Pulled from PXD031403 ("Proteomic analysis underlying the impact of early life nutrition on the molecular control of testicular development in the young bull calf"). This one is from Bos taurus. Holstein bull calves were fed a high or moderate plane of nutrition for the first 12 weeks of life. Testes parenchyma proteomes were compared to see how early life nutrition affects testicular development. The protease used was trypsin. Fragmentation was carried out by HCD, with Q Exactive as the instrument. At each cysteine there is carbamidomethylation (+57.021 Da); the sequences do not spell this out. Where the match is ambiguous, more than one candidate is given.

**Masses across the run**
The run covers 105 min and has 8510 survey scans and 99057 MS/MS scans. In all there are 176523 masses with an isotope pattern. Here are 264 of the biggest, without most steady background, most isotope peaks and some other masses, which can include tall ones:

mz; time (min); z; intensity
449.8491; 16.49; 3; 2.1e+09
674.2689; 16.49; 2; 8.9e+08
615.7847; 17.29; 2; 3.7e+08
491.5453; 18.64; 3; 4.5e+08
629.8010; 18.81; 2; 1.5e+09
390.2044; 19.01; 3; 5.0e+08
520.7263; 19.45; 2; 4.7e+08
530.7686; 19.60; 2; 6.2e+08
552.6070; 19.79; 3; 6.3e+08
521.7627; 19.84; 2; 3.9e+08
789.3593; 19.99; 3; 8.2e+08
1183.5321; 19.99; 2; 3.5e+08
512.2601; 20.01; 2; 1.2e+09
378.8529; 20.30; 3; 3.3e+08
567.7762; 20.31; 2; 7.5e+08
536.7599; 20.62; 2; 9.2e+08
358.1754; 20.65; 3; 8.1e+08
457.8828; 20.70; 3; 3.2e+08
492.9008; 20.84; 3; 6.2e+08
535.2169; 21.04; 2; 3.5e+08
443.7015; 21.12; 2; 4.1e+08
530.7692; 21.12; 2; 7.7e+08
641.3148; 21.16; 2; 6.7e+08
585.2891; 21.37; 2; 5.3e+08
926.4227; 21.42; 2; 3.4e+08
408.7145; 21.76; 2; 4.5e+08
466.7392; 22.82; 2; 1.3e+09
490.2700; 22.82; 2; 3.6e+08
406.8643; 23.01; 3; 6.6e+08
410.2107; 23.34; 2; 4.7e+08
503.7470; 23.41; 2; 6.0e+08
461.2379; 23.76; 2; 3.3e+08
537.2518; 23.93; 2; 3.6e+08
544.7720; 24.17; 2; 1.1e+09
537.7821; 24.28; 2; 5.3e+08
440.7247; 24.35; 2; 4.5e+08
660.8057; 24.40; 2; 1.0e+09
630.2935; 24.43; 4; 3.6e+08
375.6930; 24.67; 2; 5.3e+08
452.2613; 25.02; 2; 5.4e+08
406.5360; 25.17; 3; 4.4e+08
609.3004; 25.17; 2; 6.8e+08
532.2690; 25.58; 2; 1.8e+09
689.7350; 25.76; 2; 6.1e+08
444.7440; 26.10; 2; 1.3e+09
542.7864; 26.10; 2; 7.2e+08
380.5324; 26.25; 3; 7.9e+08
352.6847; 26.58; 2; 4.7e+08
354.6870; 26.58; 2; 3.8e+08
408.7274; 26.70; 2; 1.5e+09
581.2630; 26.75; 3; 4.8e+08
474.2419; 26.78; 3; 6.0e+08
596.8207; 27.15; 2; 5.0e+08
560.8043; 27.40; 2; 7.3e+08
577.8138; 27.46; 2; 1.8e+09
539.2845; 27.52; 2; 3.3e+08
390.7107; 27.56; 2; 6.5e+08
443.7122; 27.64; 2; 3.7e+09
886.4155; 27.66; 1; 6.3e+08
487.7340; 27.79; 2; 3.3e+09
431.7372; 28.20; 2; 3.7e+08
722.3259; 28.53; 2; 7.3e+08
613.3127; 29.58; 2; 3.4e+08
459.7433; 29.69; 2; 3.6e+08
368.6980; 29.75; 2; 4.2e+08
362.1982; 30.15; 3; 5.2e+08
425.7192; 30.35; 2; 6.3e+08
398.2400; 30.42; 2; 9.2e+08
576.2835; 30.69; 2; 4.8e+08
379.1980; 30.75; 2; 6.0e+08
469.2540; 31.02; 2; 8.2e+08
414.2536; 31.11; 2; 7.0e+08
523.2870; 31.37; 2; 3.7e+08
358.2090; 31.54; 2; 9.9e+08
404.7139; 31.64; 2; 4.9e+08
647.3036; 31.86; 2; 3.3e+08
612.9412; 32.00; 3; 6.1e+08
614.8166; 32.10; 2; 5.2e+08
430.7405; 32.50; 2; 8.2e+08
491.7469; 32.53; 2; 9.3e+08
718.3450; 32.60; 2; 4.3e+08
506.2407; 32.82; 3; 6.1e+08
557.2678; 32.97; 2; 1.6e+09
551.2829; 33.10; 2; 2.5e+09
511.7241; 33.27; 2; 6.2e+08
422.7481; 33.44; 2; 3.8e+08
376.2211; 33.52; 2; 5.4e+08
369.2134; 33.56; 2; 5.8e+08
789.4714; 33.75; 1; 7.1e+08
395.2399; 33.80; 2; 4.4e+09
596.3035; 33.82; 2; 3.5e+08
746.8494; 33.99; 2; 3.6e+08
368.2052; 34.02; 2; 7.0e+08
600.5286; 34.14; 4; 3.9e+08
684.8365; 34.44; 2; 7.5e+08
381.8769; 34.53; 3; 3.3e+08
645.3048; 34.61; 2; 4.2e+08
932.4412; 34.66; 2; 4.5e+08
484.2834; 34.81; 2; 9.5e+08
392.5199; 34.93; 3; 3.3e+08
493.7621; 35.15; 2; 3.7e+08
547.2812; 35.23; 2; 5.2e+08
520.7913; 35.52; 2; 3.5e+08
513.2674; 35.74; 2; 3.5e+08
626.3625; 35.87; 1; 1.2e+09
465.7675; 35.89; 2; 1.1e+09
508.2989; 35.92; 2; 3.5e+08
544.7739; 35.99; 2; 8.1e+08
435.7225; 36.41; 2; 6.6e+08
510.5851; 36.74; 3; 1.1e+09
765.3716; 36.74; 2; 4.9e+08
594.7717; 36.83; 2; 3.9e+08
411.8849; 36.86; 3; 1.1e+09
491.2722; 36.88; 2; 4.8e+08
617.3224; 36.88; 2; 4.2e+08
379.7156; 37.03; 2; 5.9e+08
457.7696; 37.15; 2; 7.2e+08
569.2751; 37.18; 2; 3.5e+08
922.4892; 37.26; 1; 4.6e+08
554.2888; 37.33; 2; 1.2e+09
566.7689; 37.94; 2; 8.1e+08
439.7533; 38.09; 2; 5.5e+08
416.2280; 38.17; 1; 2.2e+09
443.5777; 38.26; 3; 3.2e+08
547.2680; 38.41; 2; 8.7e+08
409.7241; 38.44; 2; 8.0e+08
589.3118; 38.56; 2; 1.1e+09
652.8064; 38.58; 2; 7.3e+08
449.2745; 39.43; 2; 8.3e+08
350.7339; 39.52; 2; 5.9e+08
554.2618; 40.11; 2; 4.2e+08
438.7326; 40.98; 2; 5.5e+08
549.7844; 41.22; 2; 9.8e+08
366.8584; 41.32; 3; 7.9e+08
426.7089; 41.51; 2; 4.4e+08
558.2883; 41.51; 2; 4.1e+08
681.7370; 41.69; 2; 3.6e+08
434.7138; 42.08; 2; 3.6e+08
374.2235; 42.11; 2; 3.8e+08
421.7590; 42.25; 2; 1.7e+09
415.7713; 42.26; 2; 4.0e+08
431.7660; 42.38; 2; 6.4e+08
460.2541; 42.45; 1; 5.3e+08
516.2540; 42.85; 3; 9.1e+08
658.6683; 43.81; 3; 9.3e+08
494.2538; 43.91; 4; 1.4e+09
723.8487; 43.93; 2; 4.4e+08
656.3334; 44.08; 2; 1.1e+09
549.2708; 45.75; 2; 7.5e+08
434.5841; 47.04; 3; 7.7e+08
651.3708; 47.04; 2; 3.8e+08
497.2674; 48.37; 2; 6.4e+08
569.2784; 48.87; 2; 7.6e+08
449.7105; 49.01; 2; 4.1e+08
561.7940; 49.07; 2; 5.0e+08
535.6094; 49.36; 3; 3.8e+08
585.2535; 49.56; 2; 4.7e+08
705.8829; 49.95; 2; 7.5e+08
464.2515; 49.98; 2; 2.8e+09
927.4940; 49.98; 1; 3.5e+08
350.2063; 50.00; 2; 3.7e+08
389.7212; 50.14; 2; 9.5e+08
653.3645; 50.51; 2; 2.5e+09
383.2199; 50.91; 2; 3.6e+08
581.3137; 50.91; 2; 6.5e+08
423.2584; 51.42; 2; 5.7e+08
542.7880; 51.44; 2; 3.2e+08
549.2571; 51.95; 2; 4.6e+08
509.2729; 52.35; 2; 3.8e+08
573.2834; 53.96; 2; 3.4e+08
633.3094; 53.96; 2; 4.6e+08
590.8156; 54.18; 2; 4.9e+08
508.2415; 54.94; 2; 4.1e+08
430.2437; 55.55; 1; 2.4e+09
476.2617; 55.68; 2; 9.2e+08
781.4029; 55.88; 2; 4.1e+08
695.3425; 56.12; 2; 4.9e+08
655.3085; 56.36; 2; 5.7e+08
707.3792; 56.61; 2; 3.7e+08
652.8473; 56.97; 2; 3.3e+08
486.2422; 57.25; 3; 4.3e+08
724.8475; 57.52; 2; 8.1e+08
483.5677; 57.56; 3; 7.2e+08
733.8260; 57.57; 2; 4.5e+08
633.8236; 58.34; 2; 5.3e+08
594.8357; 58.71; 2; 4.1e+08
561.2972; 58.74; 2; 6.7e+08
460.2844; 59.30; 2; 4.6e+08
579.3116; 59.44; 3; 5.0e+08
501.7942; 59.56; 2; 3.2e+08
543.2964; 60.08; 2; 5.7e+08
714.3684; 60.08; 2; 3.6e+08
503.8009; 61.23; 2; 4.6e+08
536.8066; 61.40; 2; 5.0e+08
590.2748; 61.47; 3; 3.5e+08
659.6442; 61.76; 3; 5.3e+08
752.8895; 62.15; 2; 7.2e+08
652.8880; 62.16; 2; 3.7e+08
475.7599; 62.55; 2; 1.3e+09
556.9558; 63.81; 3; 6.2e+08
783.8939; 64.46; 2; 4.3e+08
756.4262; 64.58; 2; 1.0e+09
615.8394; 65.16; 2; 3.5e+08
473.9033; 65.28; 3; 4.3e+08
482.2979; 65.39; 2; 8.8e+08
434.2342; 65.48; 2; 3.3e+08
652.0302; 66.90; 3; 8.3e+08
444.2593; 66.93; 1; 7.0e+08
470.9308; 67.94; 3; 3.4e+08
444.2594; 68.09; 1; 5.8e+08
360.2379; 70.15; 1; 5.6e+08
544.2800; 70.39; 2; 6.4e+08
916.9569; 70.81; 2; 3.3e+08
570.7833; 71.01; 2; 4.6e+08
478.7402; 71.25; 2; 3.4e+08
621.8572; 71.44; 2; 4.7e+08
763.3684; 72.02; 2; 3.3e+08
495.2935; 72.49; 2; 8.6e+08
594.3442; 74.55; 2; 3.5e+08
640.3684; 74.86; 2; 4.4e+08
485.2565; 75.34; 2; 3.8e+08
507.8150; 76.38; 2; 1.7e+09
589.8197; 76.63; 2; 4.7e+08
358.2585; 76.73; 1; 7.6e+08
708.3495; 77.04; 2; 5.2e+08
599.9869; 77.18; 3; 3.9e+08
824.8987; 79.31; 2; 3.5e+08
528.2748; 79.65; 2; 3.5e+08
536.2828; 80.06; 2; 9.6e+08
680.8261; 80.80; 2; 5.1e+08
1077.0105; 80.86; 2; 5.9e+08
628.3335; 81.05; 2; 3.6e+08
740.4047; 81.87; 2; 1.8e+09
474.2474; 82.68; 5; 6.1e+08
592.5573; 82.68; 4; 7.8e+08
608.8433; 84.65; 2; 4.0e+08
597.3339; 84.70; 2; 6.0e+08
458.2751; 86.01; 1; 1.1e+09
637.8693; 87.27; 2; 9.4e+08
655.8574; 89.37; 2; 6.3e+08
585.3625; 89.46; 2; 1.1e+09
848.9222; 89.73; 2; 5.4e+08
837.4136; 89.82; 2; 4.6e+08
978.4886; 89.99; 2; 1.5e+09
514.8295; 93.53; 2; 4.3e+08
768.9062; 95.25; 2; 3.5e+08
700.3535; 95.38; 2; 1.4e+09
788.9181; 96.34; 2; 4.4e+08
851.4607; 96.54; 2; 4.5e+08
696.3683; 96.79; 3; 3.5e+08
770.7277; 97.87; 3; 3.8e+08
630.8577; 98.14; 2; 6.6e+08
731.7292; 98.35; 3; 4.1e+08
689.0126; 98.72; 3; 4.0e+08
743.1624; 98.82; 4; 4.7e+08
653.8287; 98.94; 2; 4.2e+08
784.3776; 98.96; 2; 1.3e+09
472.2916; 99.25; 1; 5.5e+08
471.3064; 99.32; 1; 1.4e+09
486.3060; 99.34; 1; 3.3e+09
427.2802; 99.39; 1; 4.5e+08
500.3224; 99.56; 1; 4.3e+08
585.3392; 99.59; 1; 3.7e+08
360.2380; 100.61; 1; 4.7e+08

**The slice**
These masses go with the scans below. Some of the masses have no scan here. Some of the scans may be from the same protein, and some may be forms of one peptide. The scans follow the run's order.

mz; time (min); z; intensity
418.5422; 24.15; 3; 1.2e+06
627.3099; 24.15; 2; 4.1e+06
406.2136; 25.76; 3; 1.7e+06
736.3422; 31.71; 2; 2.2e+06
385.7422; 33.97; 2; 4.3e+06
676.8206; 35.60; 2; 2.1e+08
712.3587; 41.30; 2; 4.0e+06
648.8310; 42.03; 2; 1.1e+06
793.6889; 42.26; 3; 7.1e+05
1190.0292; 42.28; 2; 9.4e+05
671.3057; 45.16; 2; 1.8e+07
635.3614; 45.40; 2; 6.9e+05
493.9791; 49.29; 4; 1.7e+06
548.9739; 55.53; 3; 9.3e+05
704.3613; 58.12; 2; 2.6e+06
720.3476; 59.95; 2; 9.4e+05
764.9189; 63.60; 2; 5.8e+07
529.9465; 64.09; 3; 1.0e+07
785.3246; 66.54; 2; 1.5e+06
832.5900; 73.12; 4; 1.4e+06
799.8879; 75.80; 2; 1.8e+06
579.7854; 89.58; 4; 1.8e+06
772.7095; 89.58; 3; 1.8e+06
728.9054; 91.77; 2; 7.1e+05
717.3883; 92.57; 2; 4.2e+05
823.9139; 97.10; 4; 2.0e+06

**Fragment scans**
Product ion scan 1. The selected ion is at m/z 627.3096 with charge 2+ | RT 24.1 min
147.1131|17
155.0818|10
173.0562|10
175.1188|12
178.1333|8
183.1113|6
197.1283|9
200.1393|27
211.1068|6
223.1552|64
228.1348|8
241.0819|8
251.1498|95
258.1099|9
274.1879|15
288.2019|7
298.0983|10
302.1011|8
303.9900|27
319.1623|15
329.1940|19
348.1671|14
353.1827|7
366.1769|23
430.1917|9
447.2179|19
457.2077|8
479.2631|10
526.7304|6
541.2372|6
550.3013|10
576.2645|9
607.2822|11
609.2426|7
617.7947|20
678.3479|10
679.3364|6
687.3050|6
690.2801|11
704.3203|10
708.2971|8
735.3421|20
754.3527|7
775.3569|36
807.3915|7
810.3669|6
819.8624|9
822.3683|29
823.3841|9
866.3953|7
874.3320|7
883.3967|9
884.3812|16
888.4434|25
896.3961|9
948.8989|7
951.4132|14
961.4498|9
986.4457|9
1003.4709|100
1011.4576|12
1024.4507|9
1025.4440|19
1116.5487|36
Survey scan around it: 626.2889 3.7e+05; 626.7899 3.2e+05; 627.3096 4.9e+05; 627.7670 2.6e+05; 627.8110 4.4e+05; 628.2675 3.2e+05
Sequence: HLDIAQEQGDK
Probability correct: 0.99
Protein: G-protein-signaling modulator 1 (GPSM1, A0A3Q1MKT3)
Fragment annotation:
147.1131,y1
173.0562,internal-GD
223.1552,a2
251.1498,b2
258.1099,internal-QE
319.1623,y3
348.1671,b3-H2O
366.1769,b3
430.1917,y4-NH3
447.2179,y4
479.2631,b4
550.3013,b5
576.2645,y5
678.3479,b6
687.3050,y6-NH3
704.3203,y6
775.3569,y7
807.3915,b7
888.4434,y8
986.4457,y9-NH3
1003.4709,y9
1116.5487,y10

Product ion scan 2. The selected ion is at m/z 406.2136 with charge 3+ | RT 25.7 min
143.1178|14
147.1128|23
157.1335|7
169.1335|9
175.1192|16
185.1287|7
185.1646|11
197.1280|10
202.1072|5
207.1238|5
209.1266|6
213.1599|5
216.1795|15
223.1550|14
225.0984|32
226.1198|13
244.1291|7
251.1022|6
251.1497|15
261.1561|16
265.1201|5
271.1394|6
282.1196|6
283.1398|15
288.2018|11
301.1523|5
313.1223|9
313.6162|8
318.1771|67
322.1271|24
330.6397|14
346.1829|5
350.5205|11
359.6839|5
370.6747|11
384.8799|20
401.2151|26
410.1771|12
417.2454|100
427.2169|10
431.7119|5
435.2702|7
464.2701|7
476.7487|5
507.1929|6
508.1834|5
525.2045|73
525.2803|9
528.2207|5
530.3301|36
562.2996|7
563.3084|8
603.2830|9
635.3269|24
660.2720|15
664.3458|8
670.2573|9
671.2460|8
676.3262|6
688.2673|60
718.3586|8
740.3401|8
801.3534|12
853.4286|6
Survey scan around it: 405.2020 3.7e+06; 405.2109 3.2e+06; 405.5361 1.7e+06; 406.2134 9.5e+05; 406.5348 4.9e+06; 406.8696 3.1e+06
Sequence: HLALM(+15.99)PHPER
Probability correct: 0.80
Lower-ranked matches: NDIVNMLVGNK (0.10); another sequence or form (0.10)
The evidence is split between these peptides.
Protein: Phosphoribosylformylglycinamidine synthase (PFAS, F1N4K1), if the peptide is right
Fragment annotation, assuming the first:
175.1192,y1
223.1550,a2
251.1497,b2
384.8799,parent-CH4SO(3+)
401.2151,y3
435.2702,b4
635.3269,y5

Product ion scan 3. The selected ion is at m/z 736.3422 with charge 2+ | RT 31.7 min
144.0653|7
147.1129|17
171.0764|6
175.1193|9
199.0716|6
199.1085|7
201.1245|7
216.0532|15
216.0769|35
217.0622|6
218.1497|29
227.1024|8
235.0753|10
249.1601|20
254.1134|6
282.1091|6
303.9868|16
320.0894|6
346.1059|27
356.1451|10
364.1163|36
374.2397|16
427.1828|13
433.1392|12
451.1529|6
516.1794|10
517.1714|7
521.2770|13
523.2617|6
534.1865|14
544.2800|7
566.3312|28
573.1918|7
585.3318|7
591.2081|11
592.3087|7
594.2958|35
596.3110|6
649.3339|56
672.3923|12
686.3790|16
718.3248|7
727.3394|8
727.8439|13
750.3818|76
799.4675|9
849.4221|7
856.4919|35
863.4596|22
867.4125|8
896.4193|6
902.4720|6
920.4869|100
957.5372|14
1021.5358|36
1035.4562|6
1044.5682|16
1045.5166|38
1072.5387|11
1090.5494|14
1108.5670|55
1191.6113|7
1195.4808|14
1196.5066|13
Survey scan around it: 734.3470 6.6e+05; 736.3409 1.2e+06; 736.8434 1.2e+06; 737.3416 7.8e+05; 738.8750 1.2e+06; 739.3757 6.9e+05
Sequence: DTM(+15.99)STGLTGAM(+15.99)GVAK
Probability correct: 0.99
Protein: Perilipin-4 (PLIN4, A0A3Q1LS93)
Fragment annotation:
147.1129,y1
199.0716,b2-H2O
201.1245,y2-NH3
217.0622,internal-M(+15.99)S-H2O
218.1497,y2
235.0753,internal-M(+15.99)S
346.1059,b3-H2O
364.1163,b3
374.2397,y4
433.1392,b4-H2O
451.1529,b4
521.2770,y5
534.1865,b5-H2O
585.3318,y7-CH4SO
591.2081,b6-H2O
592.3087,y6
649.3339,y7
686.3790,y8-CH4SO
727.3394,parent-H2O(2+)
727.8439,parent-H2O(2+) isotope
750.3818,y8
799.4675,y9-CH4SO
856.4919,y10-CH4SO
863.4596,y9
902.4720,y10-H2O
920.4869,y10
957.5372,y11-CH4SO
1021.5358,y11
1044.5682,y12-CH4SO
1090.5494,y12-H2O
1108.5670,y12
1191.6113,y13-CH4SO

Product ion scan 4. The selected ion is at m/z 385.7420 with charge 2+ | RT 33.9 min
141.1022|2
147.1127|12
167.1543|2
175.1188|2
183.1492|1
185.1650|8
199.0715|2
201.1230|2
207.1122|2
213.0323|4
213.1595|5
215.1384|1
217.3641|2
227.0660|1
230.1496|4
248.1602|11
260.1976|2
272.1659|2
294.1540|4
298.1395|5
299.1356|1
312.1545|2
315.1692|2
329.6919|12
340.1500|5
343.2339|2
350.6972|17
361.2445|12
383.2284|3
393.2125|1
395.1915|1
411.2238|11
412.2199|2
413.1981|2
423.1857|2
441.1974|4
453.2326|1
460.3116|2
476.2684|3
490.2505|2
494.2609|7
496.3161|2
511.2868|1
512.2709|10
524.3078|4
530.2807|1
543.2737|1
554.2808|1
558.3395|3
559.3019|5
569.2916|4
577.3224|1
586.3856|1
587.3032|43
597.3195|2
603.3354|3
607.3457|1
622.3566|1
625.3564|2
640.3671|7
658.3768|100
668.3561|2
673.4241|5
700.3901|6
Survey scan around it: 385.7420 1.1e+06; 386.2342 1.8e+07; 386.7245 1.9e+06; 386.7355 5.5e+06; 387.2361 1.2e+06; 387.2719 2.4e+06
Sequence: PSNLVLK
Probability correct: 0.65
Lower-ranked matches: PITAQLK (0.15); another sequence or form (0.20)
The evidence is split between these peptides.
Protein: Peptidyl-prolyl cis-trans isomerase (PPIL4, F1N6W2), if the peptide is right
Fragment annotation, assuming the first:
147.1127,y1
260.1976,y2
299.1356,b3
395.1915,b4-NH3
412.2199,b4
494.2609,b5-NH3
511.2868,b5
586.3856,y5
607.3457,b6-NH3
673.4241,y6

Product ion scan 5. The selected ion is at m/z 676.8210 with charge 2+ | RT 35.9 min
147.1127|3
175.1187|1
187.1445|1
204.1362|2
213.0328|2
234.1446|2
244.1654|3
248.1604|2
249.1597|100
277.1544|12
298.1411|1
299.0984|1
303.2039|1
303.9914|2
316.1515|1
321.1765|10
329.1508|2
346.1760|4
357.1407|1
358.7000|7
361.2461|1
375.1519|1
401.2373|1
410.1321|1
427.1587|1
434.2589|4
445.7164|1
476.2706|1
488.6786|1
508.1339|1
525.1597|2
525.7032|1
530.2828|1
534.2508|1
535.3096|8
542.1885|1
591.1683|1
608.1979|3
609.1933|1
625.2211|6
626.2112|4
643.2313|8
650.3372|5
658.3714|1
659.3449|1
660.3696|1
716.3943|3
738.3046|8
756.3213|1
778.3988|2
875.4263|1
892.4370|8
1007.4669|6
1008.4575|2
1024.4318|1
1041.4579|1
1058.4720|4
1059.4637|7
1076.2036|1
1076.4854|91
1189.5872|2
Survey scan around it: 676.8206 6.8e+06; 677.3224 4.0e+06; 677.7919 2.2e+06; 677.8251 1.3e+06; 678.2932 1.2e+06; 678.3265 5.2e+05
Sequence: none found

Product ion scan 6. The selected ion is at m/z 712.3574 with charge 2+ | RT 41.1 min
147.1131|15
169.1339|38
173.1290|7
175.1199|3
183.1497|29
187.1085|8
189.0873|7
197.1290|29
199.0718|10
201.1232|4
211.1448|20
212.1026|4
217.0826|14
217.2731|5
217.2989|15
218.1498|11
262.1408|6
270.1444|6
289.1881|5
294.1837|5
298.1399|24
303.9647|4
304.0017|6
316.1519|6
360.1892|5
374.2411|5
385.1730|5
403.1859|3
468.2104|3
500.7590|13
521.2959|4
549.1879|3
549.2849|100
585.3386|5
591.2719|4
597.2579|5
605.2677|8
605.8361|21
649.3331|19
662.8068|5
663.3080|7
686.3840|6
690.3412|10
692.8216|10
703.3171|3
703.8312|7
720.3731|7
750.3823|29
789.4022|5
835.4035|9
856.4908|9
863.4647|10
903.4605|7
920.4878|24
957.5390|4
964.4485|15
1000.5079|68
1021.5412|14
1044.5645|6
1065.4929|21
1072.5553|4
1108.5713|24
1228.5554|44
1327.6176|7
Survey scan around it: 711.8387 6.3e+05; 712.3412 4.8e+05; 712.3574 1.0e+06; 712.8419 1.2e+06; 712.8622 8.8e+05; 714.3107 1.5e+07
Sequence: DTVSTGLTGAM(+15.99)GVAK
Probability correct: 0.99
Protein: Perilipin-4 (PLIN4, A0A3Q1LS93)
Fragment annotation:
147.1131,y1
189.0873,a2
199.0718,b2-H2O
201.1232,y2-NH3
217.0826,b2
218.1498,y2
298.1399,b3-H2O
316.1519,b3
374.2411,y4
385.1730,b4-H2O
403.1859,b4
585.3386,y7-CH4SO
649.3331,y7
686.3840,y8-CH4SO
750.3823,y8
856.4908,y10-CH4SO
863.4647,y9
903.4605,y10-NH3
920.4878,y10
957.5390,y11-CH4SO
1021.5412,y11
1044.5645,y12-CH4SO
1108.5713,y12

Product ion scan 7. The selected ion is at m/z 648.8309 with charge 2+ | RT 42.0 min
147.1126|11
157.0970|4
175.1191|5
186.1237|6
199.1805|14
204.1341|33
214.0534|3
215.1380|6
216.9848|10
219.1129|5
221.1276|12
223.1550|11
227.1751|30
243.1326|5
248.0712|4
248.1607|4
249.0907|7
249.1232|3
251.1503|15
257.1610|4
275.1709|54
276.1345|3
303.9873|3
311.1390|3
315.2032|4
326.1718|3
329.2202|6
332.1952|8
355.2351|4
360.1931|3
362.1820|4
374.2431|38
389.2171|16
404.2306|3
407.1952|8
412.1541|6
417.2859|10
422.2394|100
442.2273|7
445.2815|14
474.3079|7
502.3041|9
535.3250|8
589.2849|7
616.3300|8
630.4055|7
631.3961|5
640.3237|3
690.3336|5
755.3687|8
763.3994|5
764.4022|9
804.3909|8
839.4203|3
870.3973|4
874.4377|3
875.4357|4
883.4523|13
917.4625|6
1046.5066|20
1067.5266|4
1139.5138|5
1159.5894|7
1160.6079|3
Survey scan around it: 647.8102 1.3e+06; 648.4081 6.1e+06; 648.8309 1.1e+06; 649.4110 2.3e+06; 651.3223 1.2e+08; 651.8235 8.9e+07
Sequence: HLEISQEIGDR
Probability correct: 0.90
Protein: G-protein-signaling modulator 1 (GPSM1, A0A3Q1MKT3)
Fragment annotation:
175.1191,y1
223.1550,a2
251.1503,b2
362.1820,b3-H2O
589.2849,y5
640.3237,parent-NH3(2+)
804.3909,y7
917.4625,y8
1046.5066,y9
1159.5894,y10

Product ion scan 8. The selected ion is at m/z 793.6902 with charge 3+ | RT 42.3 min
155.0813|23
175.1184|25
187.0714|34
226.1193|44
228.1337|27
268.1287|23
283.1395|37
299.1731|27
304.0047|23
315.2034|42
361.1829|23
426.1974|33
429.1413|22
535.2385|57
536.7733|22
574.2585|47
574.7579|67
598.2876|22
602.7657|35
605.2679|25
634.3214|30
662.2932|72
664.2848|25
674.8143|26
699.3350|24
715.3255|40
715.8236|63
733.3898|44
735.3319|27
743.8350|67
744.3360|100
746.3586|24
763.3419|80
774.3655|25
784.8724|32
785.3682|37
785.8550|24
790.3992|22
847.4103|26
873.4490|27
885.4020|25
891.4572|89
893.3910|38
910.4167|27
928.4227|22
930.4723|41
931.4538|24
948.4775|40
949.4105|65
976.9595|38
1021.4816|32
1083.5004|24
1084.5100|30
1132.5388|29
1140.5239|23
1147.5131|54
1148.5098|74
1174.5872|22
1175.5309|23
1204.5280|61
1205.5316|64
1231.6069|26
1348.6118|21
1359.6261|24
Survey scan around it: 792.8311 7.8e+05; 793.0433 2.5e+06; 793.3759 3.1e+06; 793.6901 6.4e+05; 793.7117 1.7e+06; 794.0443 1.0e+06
Sequence: EMGEIPGESTPTESSTESSQPAK
Probability correct: 0.90
Protein: Chloride channel CLIC-like protein 1 (CLCC1, Q1LZF8)
Fragment annotation:
315.2034,y3
429.1413,b4-H2O
674.8143,y13(2+)
746.3586,y7
847.4103,y8
910.4167,y18(2+)
1021.4816,y10
1348.6118,y13

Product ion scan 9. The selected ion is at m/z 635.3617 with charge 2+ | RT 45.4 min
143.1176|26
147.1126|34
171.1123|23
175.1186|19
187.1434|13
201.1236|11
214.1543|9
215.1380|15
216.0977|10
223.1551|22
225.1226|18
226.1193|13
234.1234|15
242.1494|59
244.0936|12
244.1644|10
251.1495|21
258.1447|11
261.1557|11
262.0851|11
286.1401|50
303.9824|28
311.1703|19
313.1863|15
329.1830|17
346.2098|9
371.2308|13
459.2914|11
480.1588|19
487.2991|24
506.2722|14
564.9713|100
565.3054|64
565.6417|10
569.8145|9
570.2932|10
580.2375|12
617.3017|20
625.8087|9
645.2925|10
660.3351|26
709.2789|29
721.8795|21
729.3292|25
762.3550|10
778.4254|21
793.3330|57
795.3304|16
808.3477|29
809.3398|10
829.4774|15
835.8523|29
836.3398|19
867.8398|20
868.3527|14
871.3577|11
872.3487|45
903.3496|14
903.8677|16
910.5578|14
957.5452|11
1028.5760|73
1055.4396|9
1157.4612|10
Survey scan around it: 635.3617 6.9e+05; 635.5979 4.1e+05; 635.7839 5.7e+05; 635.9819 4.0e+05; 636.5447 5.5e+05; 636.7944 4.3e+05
Sequence: LQAQQELLQAK
Probability correct: 0.99
Protein: Tyrosine-protein kinase (FES, Q5E9H3)
Fragment annotation:
147.1126,y1
201.1236,y2-NH3
214.1543,a2
225.1226,b2-NH3
242.1494,b2
313.1863,b3
329.1830,y3-NH3
346.2098,y3
459.2914,y4
506.2722,y9-NH3(2+)
569.8145,y10-H2O(2+)
829.4774,y7
957.5452,y8
1028.5760,y9
Another precursor seems to contribute: LGDLYEEEM(+15.99)R [z=2] - b2 171.1123, y1 175.1186, b3 286.1401, y4 580.2375, y5 709.2789, y6 872.3487

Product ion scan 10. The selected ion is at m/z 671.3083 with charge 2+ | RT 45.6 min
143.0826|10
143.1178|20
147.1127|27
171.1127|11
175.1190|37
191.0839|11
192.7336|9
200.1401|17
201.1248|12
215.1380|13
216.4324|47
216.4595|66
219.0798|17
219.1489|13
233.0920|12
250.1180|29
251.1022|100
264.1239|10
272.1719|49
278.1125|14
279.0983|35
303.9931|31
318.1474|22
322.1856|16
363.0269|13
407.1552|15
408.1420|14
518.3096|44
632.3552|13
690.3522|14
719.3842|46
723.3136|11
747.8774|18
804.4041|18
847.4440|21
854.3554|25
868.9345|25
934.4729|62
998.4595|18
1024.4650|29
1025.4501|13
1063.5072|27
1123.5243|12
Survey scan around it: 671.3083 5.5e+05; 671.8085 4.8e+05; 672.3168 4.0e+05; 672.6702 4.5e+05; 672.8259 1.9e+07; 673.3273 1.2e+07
Sequence: DYESQSNPVFR
Probability correct: 0.99
Protein: Chloride channel CLIC-like protein 1 (CLCC1, Q1LZF8)
Fragment annotation:
175.1190,y1
251.1022,a2
279.0983,b2
322.1856,y2
408.1420,b3
518.3096,y4
632.3552,y5
719.3842,y6
847.4440,y7
934.4729,y8
1063.5072,y9
Another precursor seems to contribute: SMVAVMDSDTTGK [z=2] - y1 147.1127, b2 219.0798, b3 318.1474, y7 723.3136, y8 854.3554, y10 1024.4650, y11 1123.5243

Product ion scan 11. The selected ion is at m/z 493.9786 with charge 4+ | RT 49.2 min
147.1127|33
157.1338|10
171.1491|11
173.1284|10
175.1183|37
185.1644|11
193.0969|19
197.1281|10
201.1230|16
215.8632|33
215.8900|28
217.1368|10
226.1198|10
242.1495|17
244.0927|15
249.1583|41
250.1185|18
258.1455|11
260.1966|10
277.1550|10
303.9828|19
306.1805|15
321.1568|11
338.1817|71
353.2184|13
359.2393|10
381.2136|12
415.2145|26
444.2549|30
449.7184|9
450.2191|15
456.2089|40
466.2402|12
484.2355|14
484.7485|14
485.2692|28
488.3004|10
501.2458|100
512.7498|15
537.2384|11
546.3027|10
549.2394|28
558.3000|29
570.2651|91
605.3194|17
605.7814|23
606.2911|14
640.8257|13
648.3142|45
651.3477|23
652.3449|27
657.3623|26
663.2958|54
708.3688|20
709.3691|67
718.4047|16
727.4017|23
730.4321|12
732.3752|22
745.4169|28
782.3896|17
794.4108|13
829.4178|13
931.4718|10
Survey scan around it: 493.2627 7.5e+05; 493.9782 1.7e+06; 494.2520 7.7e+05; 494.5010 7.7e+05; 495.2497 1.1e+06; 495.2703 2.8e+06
Sequence: IDYRPHGGAGDADFYYR
Probability correct: 0.99
Protein: Chloride channel CLIC-like protein 1 (CLCC1, Q1LZF8)
Fragment annotation:
175.1183,y1
201.1230,a2
244.0927,internal-AGD
321.1568,y2-NH3
338.1817,y2
484.2355,b9(2+)
501.2458,y3
512.7498,b10(2+)
570.2651,b11(2+)
605.7814,b12(2+)
648.3142,y4
663.2958,b13(2+)
782.3896,b6

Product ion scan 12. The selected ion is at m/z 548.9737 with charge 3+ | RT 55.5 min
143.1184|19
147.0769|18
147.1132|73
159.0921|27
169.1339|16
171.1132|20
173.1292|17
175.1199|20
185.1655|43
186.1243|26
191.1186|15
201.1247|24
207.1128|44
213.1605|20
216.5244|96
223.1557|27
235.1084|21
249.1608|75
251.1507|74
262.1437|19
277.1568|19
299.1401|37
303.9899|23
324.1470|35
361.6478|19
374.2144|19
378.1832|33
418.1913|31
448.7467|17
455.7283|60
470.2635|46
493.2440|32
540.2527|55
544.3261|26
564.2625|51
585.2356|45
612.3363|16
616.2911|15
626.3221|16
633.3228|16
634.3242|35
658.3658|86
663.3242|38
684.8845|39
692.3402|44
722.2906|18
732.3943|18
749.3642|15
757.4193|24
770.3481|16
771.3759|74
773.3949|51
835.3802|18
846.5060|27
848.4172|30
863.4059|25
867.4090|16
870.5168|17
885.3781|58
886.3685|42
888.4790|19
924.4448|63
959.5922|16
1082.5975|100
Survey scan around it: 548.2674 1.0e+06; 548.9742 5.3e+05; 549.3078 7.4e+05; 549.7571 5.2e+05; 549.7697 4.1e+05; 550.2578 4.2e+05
Sequence: LYTGKPDLVNGLQAR
Probability correct: 0.99
Protein: Chromosome 14 open reading frame 1 ortholog (ERG28, Q3T018)
Fragment annotation:
175.1199,y1
249.1608,a2
277.1568,b2
374.2144,y3
470.2635,y4-NH3
544.3261,y5
658.3658,y6
684.8845,y13(2+)
757.4193,y7
870.5168,y8
888.4790,b8
1082.5975,y10

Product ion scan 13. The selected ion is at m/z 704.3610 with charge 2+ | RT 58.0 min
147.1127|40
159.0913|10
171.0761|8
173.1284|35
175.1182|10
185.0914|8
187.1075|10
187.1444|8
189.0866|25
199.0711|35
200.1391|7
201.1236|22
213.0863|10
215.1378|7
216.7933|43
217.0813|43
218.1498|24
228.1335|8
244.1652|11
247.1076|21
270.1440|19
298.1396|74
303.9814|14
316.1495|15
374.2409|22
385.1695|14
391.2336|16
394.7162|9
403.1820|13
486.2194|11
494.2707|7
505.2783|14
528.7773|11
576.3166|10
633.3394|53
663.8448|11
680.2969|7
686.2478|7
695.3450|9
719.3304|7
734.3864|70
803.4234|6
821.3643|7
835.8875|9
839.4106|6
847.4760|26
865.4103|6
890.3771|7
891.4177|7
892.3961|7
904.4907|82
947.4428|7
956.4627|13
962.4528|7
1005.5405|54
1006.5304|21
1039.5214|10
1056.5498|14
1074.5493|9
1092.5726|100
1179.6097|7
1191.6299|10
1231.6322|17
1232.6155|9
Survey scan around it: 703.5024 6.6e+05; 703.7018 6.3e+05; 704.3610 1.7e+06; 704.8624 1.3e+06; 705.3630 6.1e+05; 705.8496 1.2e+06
Compared with scan 6, this peptide measures about 15.99 Da lighter. Recurring here: that scan's b2, b3, b4, y1, y2 and y4. Moved by the same mass: that scan's y7 to 633.3394, y8 to 734.3864, y9 to 847.4760, y10 to 904.4907, y11 to 1005.5405.
Sequence: DTVSTGLTGAMGVAK
Probability correct: 0.99
Protein: Perilipin-4 (PLIN4, A0A3Q1LS93)
Fragment annotation:
147.1127,y1
187.1075,internal-VS
187.1444,internal-LT-CO
189.0866,a2
199.0711,b2-H2O
200.1391,y2-H2O
201.1236,y2-NH3
215.1378,internal-LT
217.0813,b2
218.1498,y2
228.1335,internal-GVA
298.1396,b3-H2O
316.1495,b3
374.2409,y4
385.1695,b4-H2O
403.1820,b4
486.2194,b5-H2O
494.2707,y11-H2O(2+)
505.2783,y5
576.3166,y6
633.3394,y7
734.3864,y8
847.4760,y9
904.4907,y10
1005.5405,y11
1074.5493,y12-H2O
1092.5726,y12
1191.6299,y13

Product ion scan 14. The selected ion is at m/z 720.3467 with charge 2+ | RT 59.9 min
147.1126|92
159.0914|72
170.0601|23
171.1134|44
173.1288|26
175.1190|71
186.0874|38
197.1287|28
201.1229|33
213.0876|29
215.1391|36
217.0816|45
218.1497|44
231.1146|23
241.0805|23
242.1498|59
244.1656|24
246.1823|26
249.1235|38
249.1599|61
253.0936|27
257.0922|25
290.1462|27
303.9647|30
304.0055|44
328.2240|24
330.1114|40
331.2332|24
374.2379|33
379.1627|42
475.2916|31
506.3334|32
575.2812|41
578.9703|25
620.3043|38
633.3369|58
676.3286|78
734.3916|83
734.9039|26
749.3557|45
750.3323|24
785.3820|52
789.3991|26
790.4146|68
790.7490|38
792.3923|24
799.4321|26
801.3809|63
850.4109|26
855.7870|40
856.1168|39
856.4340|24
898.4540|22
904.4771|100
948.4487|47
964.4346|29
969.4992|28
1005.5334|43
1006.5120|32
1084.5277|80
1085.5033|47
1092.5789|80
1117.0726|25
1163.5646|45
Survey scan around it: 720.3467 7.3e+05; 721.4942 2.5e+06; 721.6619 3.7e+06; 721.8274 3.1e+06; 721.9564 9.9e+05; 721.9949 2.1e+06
Against scan 3, the neutral mass is about 31.99 Da lighter. Recurring here: that scan's y1, y2 and y4.
Sequence: DTMSTGLTGAMGVAK
Probability correct: 0.99
Protein: Perilipin-4 (PLIN4, A0A3Q1LS93)
Fragment annotation:
147.1126,y1
201.1229,y2-NH3
217.0816,b2
218.1497,y2
330.1114,b3-H2O
374.2379,y4
633.3369,y7
734.3916,y8
904.4771,y10
1005.5334,y11
1092.5789,y12

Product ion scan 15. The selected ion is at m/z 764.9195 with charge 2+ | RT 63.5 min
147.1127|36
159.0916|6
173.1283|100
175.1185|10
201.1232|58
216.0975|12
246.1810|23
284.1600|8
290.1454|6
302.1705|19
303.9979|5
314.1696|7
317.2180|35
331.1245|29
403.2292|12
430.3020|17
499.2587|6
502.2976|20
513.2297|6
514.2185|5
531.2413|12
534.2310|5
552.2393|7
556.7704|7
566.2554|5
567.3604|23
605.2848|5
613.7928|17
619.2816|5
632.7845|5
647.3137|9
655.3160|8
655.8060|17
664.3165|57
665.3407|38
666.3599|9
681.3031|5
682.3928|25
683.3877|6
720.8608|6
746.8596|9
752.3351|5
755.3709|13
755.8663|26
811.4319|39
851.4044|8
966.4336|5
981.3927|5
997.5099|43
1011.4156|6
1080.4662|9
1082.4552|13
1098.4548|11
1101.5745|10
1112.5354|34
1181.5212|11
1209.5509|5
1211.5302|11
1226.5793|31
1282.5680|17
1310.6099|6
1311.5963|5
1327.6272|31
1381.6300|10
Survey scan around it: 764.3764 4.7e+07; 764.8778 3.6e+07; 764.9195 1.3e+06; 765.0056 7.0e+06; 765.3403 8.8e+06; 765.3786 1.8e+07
Sequence: unidentified

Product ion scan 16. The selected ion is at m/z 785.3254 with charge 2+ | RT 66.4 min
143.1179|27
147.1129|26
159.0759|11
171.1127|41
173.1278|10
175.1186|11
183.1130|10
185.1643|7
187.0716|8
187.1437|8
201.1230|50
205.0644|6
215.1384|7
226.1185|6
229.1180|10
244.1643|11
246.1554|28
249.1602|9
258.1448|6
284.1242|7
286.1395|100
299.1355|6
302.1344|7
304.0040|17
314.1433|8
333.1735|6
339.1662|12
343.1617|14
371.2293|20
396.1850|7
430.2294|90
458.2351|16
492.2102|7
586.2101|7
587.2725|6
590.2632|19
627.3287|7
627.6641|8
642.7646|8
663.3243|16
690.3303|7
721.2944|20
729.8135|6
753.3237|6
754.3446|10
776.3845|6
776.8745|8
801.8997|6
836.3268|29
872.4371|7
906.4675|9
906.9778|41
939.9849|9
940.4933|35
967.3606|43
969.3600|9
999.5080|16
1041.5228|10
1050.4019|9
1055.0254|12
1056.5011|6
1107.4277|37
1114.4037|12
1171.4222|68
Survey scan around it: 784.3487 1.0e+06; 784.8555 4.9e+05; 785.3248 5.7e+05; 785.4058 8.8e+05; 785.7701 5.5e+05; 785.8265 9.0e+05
Sequence: GLDIGM(+15.99)MDMCPGEK
Probability correct: 0.98
Protein: peptidylprolyl isomerase (FKBP7, F6RD06)
Fragment annotation:
143.1179,a2
147.1129,y1
159.0759,internal-GE-CO
171.1127,b2
187.0716,internal-GE
201.1230,internal-LD-CO
205.0644,internal-GM(+15.99)
229.1180,internal-LD
258.1448,a3
284.1242,internal-PGE
286.1395,b3
333.1735,y3
430.2294,y4
586.2101,y10(2+)
590.2632,y5
642.7646,y11(2+)
721.2944,y6
753.3237,parent-CH4SO(2+)
836.3268,y7
967.3606,y8
1050.4019,y9-CH4SO
1107.4277,y10-CH4SO
1114.4037,y9
1171.4222,y10

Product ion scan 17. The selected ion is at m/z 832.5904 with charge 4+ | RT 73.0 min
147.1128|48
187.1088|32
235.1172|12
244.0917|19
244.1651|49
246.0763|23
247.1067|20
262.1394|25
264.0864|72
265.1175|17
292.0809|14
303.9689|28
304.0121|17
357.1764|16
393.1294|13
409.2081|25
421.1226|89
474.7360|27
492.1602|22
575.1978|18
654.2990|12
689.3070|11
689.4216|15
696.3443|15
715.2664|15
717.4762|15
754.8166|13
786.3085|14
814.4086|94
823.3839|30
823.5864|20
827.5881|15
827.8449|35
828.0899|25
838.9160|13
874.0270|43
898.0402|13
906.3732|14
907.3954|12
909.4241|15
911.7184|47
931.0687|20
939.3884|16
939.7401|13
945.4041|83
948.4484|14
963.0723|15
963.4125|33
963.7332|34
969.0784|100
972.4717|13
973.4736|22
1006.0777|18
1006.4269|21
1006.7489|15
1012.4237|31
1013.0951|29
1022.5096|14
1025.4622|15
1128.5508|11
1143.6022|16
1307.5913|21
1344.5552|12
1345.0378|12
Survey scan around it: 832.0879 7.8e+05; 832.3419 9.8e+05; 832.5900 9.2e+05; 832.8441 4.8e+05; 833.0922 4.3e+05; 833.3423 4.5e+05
Sequence: no reliable match

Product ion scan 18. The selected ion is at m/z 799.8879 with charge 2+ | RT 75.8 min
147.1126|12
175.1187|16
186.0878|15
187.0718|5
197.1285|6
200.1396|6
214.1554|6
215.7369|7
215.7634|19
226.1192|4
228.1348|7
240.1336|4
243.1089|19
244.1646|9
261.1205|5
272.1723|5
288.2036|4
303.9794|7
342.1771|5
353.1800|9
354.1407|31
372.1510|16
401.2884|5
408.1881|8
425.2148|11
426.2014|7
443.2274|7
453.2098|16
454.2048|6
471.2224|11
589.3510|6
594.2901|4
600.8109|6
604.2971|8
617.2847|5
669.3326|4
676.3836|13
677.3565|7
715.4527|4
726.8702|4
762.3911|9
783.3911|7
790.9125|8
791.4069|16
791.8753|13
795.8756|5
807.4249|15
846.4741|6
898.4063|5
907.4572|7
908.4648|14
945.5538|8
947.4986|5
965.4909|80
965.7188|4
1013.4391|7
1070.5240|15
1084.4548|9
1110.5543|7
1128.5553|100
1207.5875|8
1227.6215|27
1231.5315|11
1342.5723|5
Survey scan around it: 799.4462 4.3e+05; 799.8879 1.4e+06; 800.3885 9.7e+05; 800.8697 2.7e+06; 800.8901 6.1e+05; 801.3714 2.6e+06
Sequence: EGGQVYGTMSGMLIR
Probability correct: 0.99
Protein: Proteasome subunit beta type-9 (PSMB9, Q3SZC2)
Fragment annotation:
175.1187,y1
186.0878,internal-GQ
187.0718,b2
200.1396,internal-QV-CO
228.1348,internal-QV
243.1089,internal-GGQ
288.2036,y2
342.1771,internal-GGQV
354.1407,b4-H2O
372.1510,b4
401.2884,y3
443.2274,a5
453.2098,b5-H2O
471.2224,b5
589.3510,y5
669.3326,y12-H2O(2+)
676.3836,y6
807.4249,y7
908.4648,y8
965.4909,y9
1110.5543,y10-H2O
1128.5553,y10
1227.6215,y11

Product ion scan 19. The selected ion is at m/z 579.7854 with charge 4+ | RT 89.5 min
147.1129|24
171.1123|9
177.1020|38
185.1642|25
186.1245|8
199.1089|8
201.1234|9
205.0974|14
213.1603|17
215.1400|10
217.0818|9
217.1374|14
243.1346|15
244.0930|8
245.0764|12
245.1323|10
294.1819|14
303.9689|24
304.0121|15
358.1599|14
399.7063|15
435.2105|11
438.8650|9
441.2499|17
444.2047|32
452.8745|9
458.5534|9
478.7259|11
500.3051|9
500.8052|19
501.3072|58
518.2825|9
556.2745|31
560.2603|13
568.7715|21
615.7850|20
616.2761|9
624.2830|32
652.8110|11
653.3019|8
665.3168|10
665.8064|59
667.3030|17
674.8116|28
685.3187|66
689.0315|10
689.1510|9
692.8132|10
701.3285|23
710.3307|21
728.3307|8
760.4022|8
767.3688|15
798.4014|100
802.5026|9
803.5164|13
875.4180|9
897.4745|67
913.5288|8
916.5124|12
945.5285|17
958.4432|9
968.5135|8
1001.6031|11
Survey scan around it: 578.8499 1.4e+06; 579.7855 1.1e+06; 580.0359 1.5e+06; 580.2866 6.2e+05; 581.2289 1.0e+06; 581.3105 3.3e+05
Sequence: DEKPRDQSYQTAVLEDFFK
Probability correct: 0.99
Protein: peptidylprolyl isomerase (FKBP7, F6RD06)
Fragment annotation:
147.1129,y1
171.1123,internal-AV
185.1642,internal-VL-CO
213.1603,internal-VL
215.1400,internal-LE-CO
217.0818,a2
243.1346,internal-LE
244.0930,internal-DQ
245.0764,b2
294.1819,y2
358.1599,internal-LED
399.7063,y6(2+)
435.2105,b7(2+)
441.2499,y3
478.7259,b8(2+)
556.2745,y4
560.2603,b9(2+)
624.2830,b10(2+)
665.8064,b11-H2O(2+)
667.3030,y5-H2O
674.8116,b11(2+)
685.3187,y5
701.3285,b12-H2O(2+)
710.3307,b12(2+)
798.4014,y6
897.4745,y7
968.5135,y8

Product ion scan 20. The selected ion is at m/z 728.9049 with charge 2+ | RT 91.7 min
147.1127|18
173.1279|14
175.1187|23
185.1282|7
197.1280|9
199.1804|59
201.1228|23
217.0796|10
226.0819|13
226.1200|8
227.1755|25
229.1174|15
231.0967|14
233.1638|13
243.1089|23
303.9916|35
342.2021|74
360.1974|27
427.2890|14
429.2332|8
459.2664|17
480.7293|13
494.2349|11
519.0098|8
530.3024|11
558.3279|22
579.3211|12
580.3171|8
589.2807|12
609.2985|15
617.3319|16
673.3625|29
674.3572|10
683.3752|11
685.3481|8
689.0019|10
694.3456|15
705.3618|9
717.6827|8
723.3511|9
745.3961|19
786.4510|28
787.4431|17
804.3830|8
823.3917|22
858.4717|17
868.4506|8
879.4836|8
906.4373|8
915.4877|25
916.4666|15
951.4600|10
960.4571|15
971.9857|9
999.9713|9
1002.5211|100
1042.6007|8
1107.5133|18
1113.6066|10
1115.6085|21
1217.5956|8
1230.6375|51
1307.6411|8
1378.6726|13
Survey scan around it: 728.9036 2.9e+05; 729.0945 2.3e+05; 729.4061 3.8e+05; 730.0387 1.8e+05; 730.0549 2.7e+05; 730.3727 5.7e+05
Sequence: LLDISELDVVGAGR
Probability correct: 0.99
Protein: Negative elongation factor complex member A (NELFA, A6QQS5)
Fragment annotation:
173.1279,internal-IS-CO
175.1187,y1
199.1804,a2
201.1228,internal-IS
217.0796,internal-SE
227.1755,b2
229.1174,internal-LD
342.2021,b3
360.1974,y4
429.2332,internal-LDIS
459.2664,y5
673.3625,y7
786.4510,y8
915.4877,y9
1002.5211,y10
1115.6085,y11
1230.6375,y12

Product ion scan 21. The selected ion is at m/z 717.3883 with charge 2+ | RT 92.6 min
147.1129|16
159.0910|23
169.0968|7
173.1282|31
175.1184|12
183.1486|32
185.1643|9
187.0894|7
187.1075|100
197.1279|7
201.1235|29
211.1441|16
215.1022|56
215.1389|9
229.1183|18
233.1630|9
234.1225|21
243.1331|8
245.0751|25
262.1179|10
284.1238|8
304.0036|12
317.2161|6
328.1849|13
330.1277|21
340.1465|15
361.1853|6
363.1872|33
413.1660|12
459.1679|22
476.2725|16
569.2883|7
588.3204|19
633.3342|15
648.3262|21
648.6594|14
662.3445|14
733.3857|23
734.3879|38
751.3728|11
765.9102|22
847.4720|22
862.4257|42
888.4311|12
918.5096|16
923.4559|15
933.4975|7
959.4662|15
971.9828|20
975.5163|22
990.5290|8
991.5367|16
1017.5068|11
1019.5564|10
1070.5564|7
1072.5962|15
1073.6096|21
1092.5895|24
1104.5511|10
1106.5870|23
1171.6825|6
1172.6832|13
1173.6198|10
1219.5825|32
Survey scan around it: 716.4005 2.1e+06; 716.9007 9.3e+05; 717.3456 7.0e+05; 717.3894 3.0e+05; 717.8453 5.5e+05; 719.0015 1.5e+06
Sequence: DVLSTAITGAMGVAK
Probability correct: 0.99
Protein: Perilipin-4 (PLIN4, A0A3Q1LS93)
Fragment annotation:
147.1129,y1
187.1075,a2
201.1235,y2-NH3
215.1022,b2
317.2161,y3
328.1849,b3
569.2883,b6-H2O
633.3342,y7
734.3879,y8
847.4720,y9
918.5096,y10
1019.5564,y11
1106.5870,y12
Another precursor seems to contribute: DVDEIEAWISEK [z=2] - b3 330.1277, y3 363.1872, y4 476.2725, y6 733.3857, y7 862.4257, y8 975.5163, y9 1104.5511, y10 1219.5825

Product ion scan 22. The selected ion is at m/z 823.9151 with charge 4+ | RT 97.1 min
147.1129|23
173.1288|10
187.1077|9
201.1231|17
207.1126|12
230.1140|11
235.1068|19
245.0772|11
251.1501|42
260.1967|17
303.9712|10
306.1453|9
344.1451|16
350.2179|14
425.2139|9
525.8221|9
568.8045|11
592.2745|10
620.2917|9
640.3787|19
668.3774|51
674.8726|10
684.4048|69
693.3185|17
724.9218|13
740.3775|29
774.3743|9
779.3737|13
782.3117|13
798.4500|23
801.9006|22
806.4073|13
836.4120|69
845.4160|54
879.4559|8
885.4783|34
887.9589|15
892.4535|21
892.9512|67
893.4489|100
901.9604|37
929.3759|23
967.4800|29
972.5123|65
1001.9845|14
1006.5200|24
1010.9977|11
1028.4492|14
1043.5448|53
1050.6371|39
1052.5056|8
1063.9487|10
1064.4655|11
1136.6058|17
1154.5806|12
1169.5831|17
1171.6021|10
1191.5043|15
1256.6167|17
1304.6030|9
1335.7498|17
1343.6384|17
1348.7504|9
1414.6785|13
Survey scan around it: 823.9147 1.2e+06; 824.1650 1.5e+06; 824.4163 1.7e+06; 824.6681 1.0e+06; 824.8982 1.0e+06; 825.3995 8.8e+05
Sequence: LHVDGQELPHSLFESIMSTQASSNPNNVLK
Probability correct: 0.99
Protein: Phosphoribosylformylglycinamidine synthase (PFAS, F1N4K1)
Fragment annotation:
147.1129,y1
173.1288,internal-SL-CO
201.1231,internal-SL
230.1140,internal-TQ
251.1501,b2
260.1967,y2
350.2179,b3
425.2139,internal-PNNV
684.4048,y6
774.3743,b21(3+)
779.3737,b7
798.4500,y7
801.9006,b14(2+)
836.4120,b15-H2O(2+)
845.4160,b15(2+)
885.4783,y8
892.4535,b8
892.9512,b16-H2O(2+)
893.4489,b16-NH3(2+)
901.9604,b16(2+)
967.4800,b17(2+)
972.5123,y9
1001.9845,b18-H2O(2+)
1010.9977,b18(2+)
1043.5448,y10
1052.5056,b19-H2O(2+)
1154.5806,y11-NH3
1171.6021,y11

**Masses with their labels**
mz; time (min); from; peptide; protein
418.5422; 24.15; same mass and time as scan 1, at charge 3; HLDIAQEQGDK; GPSM1
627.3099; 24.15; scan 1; HLDIAQEQGDK; GPSM1
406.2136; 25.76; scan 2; HLALM(+15.99)PHPER (uncertain); PFAS, if the peptide is right
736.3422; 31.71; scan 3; DTM(+15.99)STGLTGAM(+15.99)GVAK; PLIN4
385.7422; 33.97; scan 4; PSNLVLK (uncertain); PPIL4, if the peptide is right
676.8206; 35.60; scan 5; unknown; -
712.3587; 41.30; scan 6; DTVSTGLTGAM(+15.99)GVAK; PLIN4
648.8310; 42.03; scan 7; HLEISQEIGDR; GPSM1
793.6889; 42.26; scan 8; EMGEIPGESTPTESSTESSQPAK; CLCC1
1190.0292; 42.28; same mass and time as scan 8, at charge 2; EMGEIPGESTPTESSTESSQPAK; CLCC1
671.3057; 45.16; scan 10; DYESQSNPVFR; CLCC1
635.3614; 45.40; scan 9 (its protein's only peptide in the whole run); LQAQQELLQAK; FES (rests on one peptide)
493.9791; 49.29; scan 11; IDYRPHGGAGDADFYYR; CLCC1
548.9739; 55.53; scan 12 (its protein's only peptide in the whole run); LYTGKPDLVNGLQAR; ERG28 (rests on one peptide)
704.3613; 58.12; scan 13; DTVSTGLTGAMGVAK; PLIN4
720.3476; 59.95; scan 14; DTMSTGLTGAMGVAK; PLIN4
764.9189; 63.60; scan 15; unknown; -
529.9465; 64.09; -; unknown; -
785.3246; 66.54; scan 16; GLDIGM(+15.99)MDMCPGEK; FKBP7
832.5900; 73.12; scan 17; unknown; -
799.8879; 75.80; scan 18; EGGQVYGTMSGMLIR; PSMB9
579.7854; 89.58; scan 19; DEKPRDQSYQTAVLEDFFK; FKBP7
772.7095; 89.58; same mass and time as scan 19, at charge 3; DEKPRDQSYQTAVLEDFFK; FKBP7
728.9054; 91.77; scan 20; LLDISELDVVGAGR; NELFA
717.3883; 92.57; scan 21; DVLSTAITGAMGVAK; PLIN4
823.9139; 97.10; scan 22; LHVDGQELPHSLFESIMSTQASSNPNNVLK; PFAS

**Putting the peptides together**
- Scans 1 and 7: 2 peptides of G-protein-signaling modulator 1 (GPSM1, A0A3Q1MKT3). These scans cover residues 164-174 and 384-394 of its 705 residues.
- Scans 3, 6, 13, 14 and 21: 3 peptides of Perilipin-4 (PLIN4, A0A3Q1LS93). These scans cover residues 302-316, 467-481 and 1292-1306 of its 1707 residues.
- Scans 8, 10 and 11: 3 peptides of Chloride channel CLIC-like protein 1 (CLCC1, Q1LZF8). These scans cover residues 88-98, 385-401 and 473-495 of its 542 residues.
- Scans 16 and 19: 2 peptides of peptidylprolyl isomerase (FKBP7, F6RD06). These scans cover residues 95-108 and 181-199 of its 222 residues.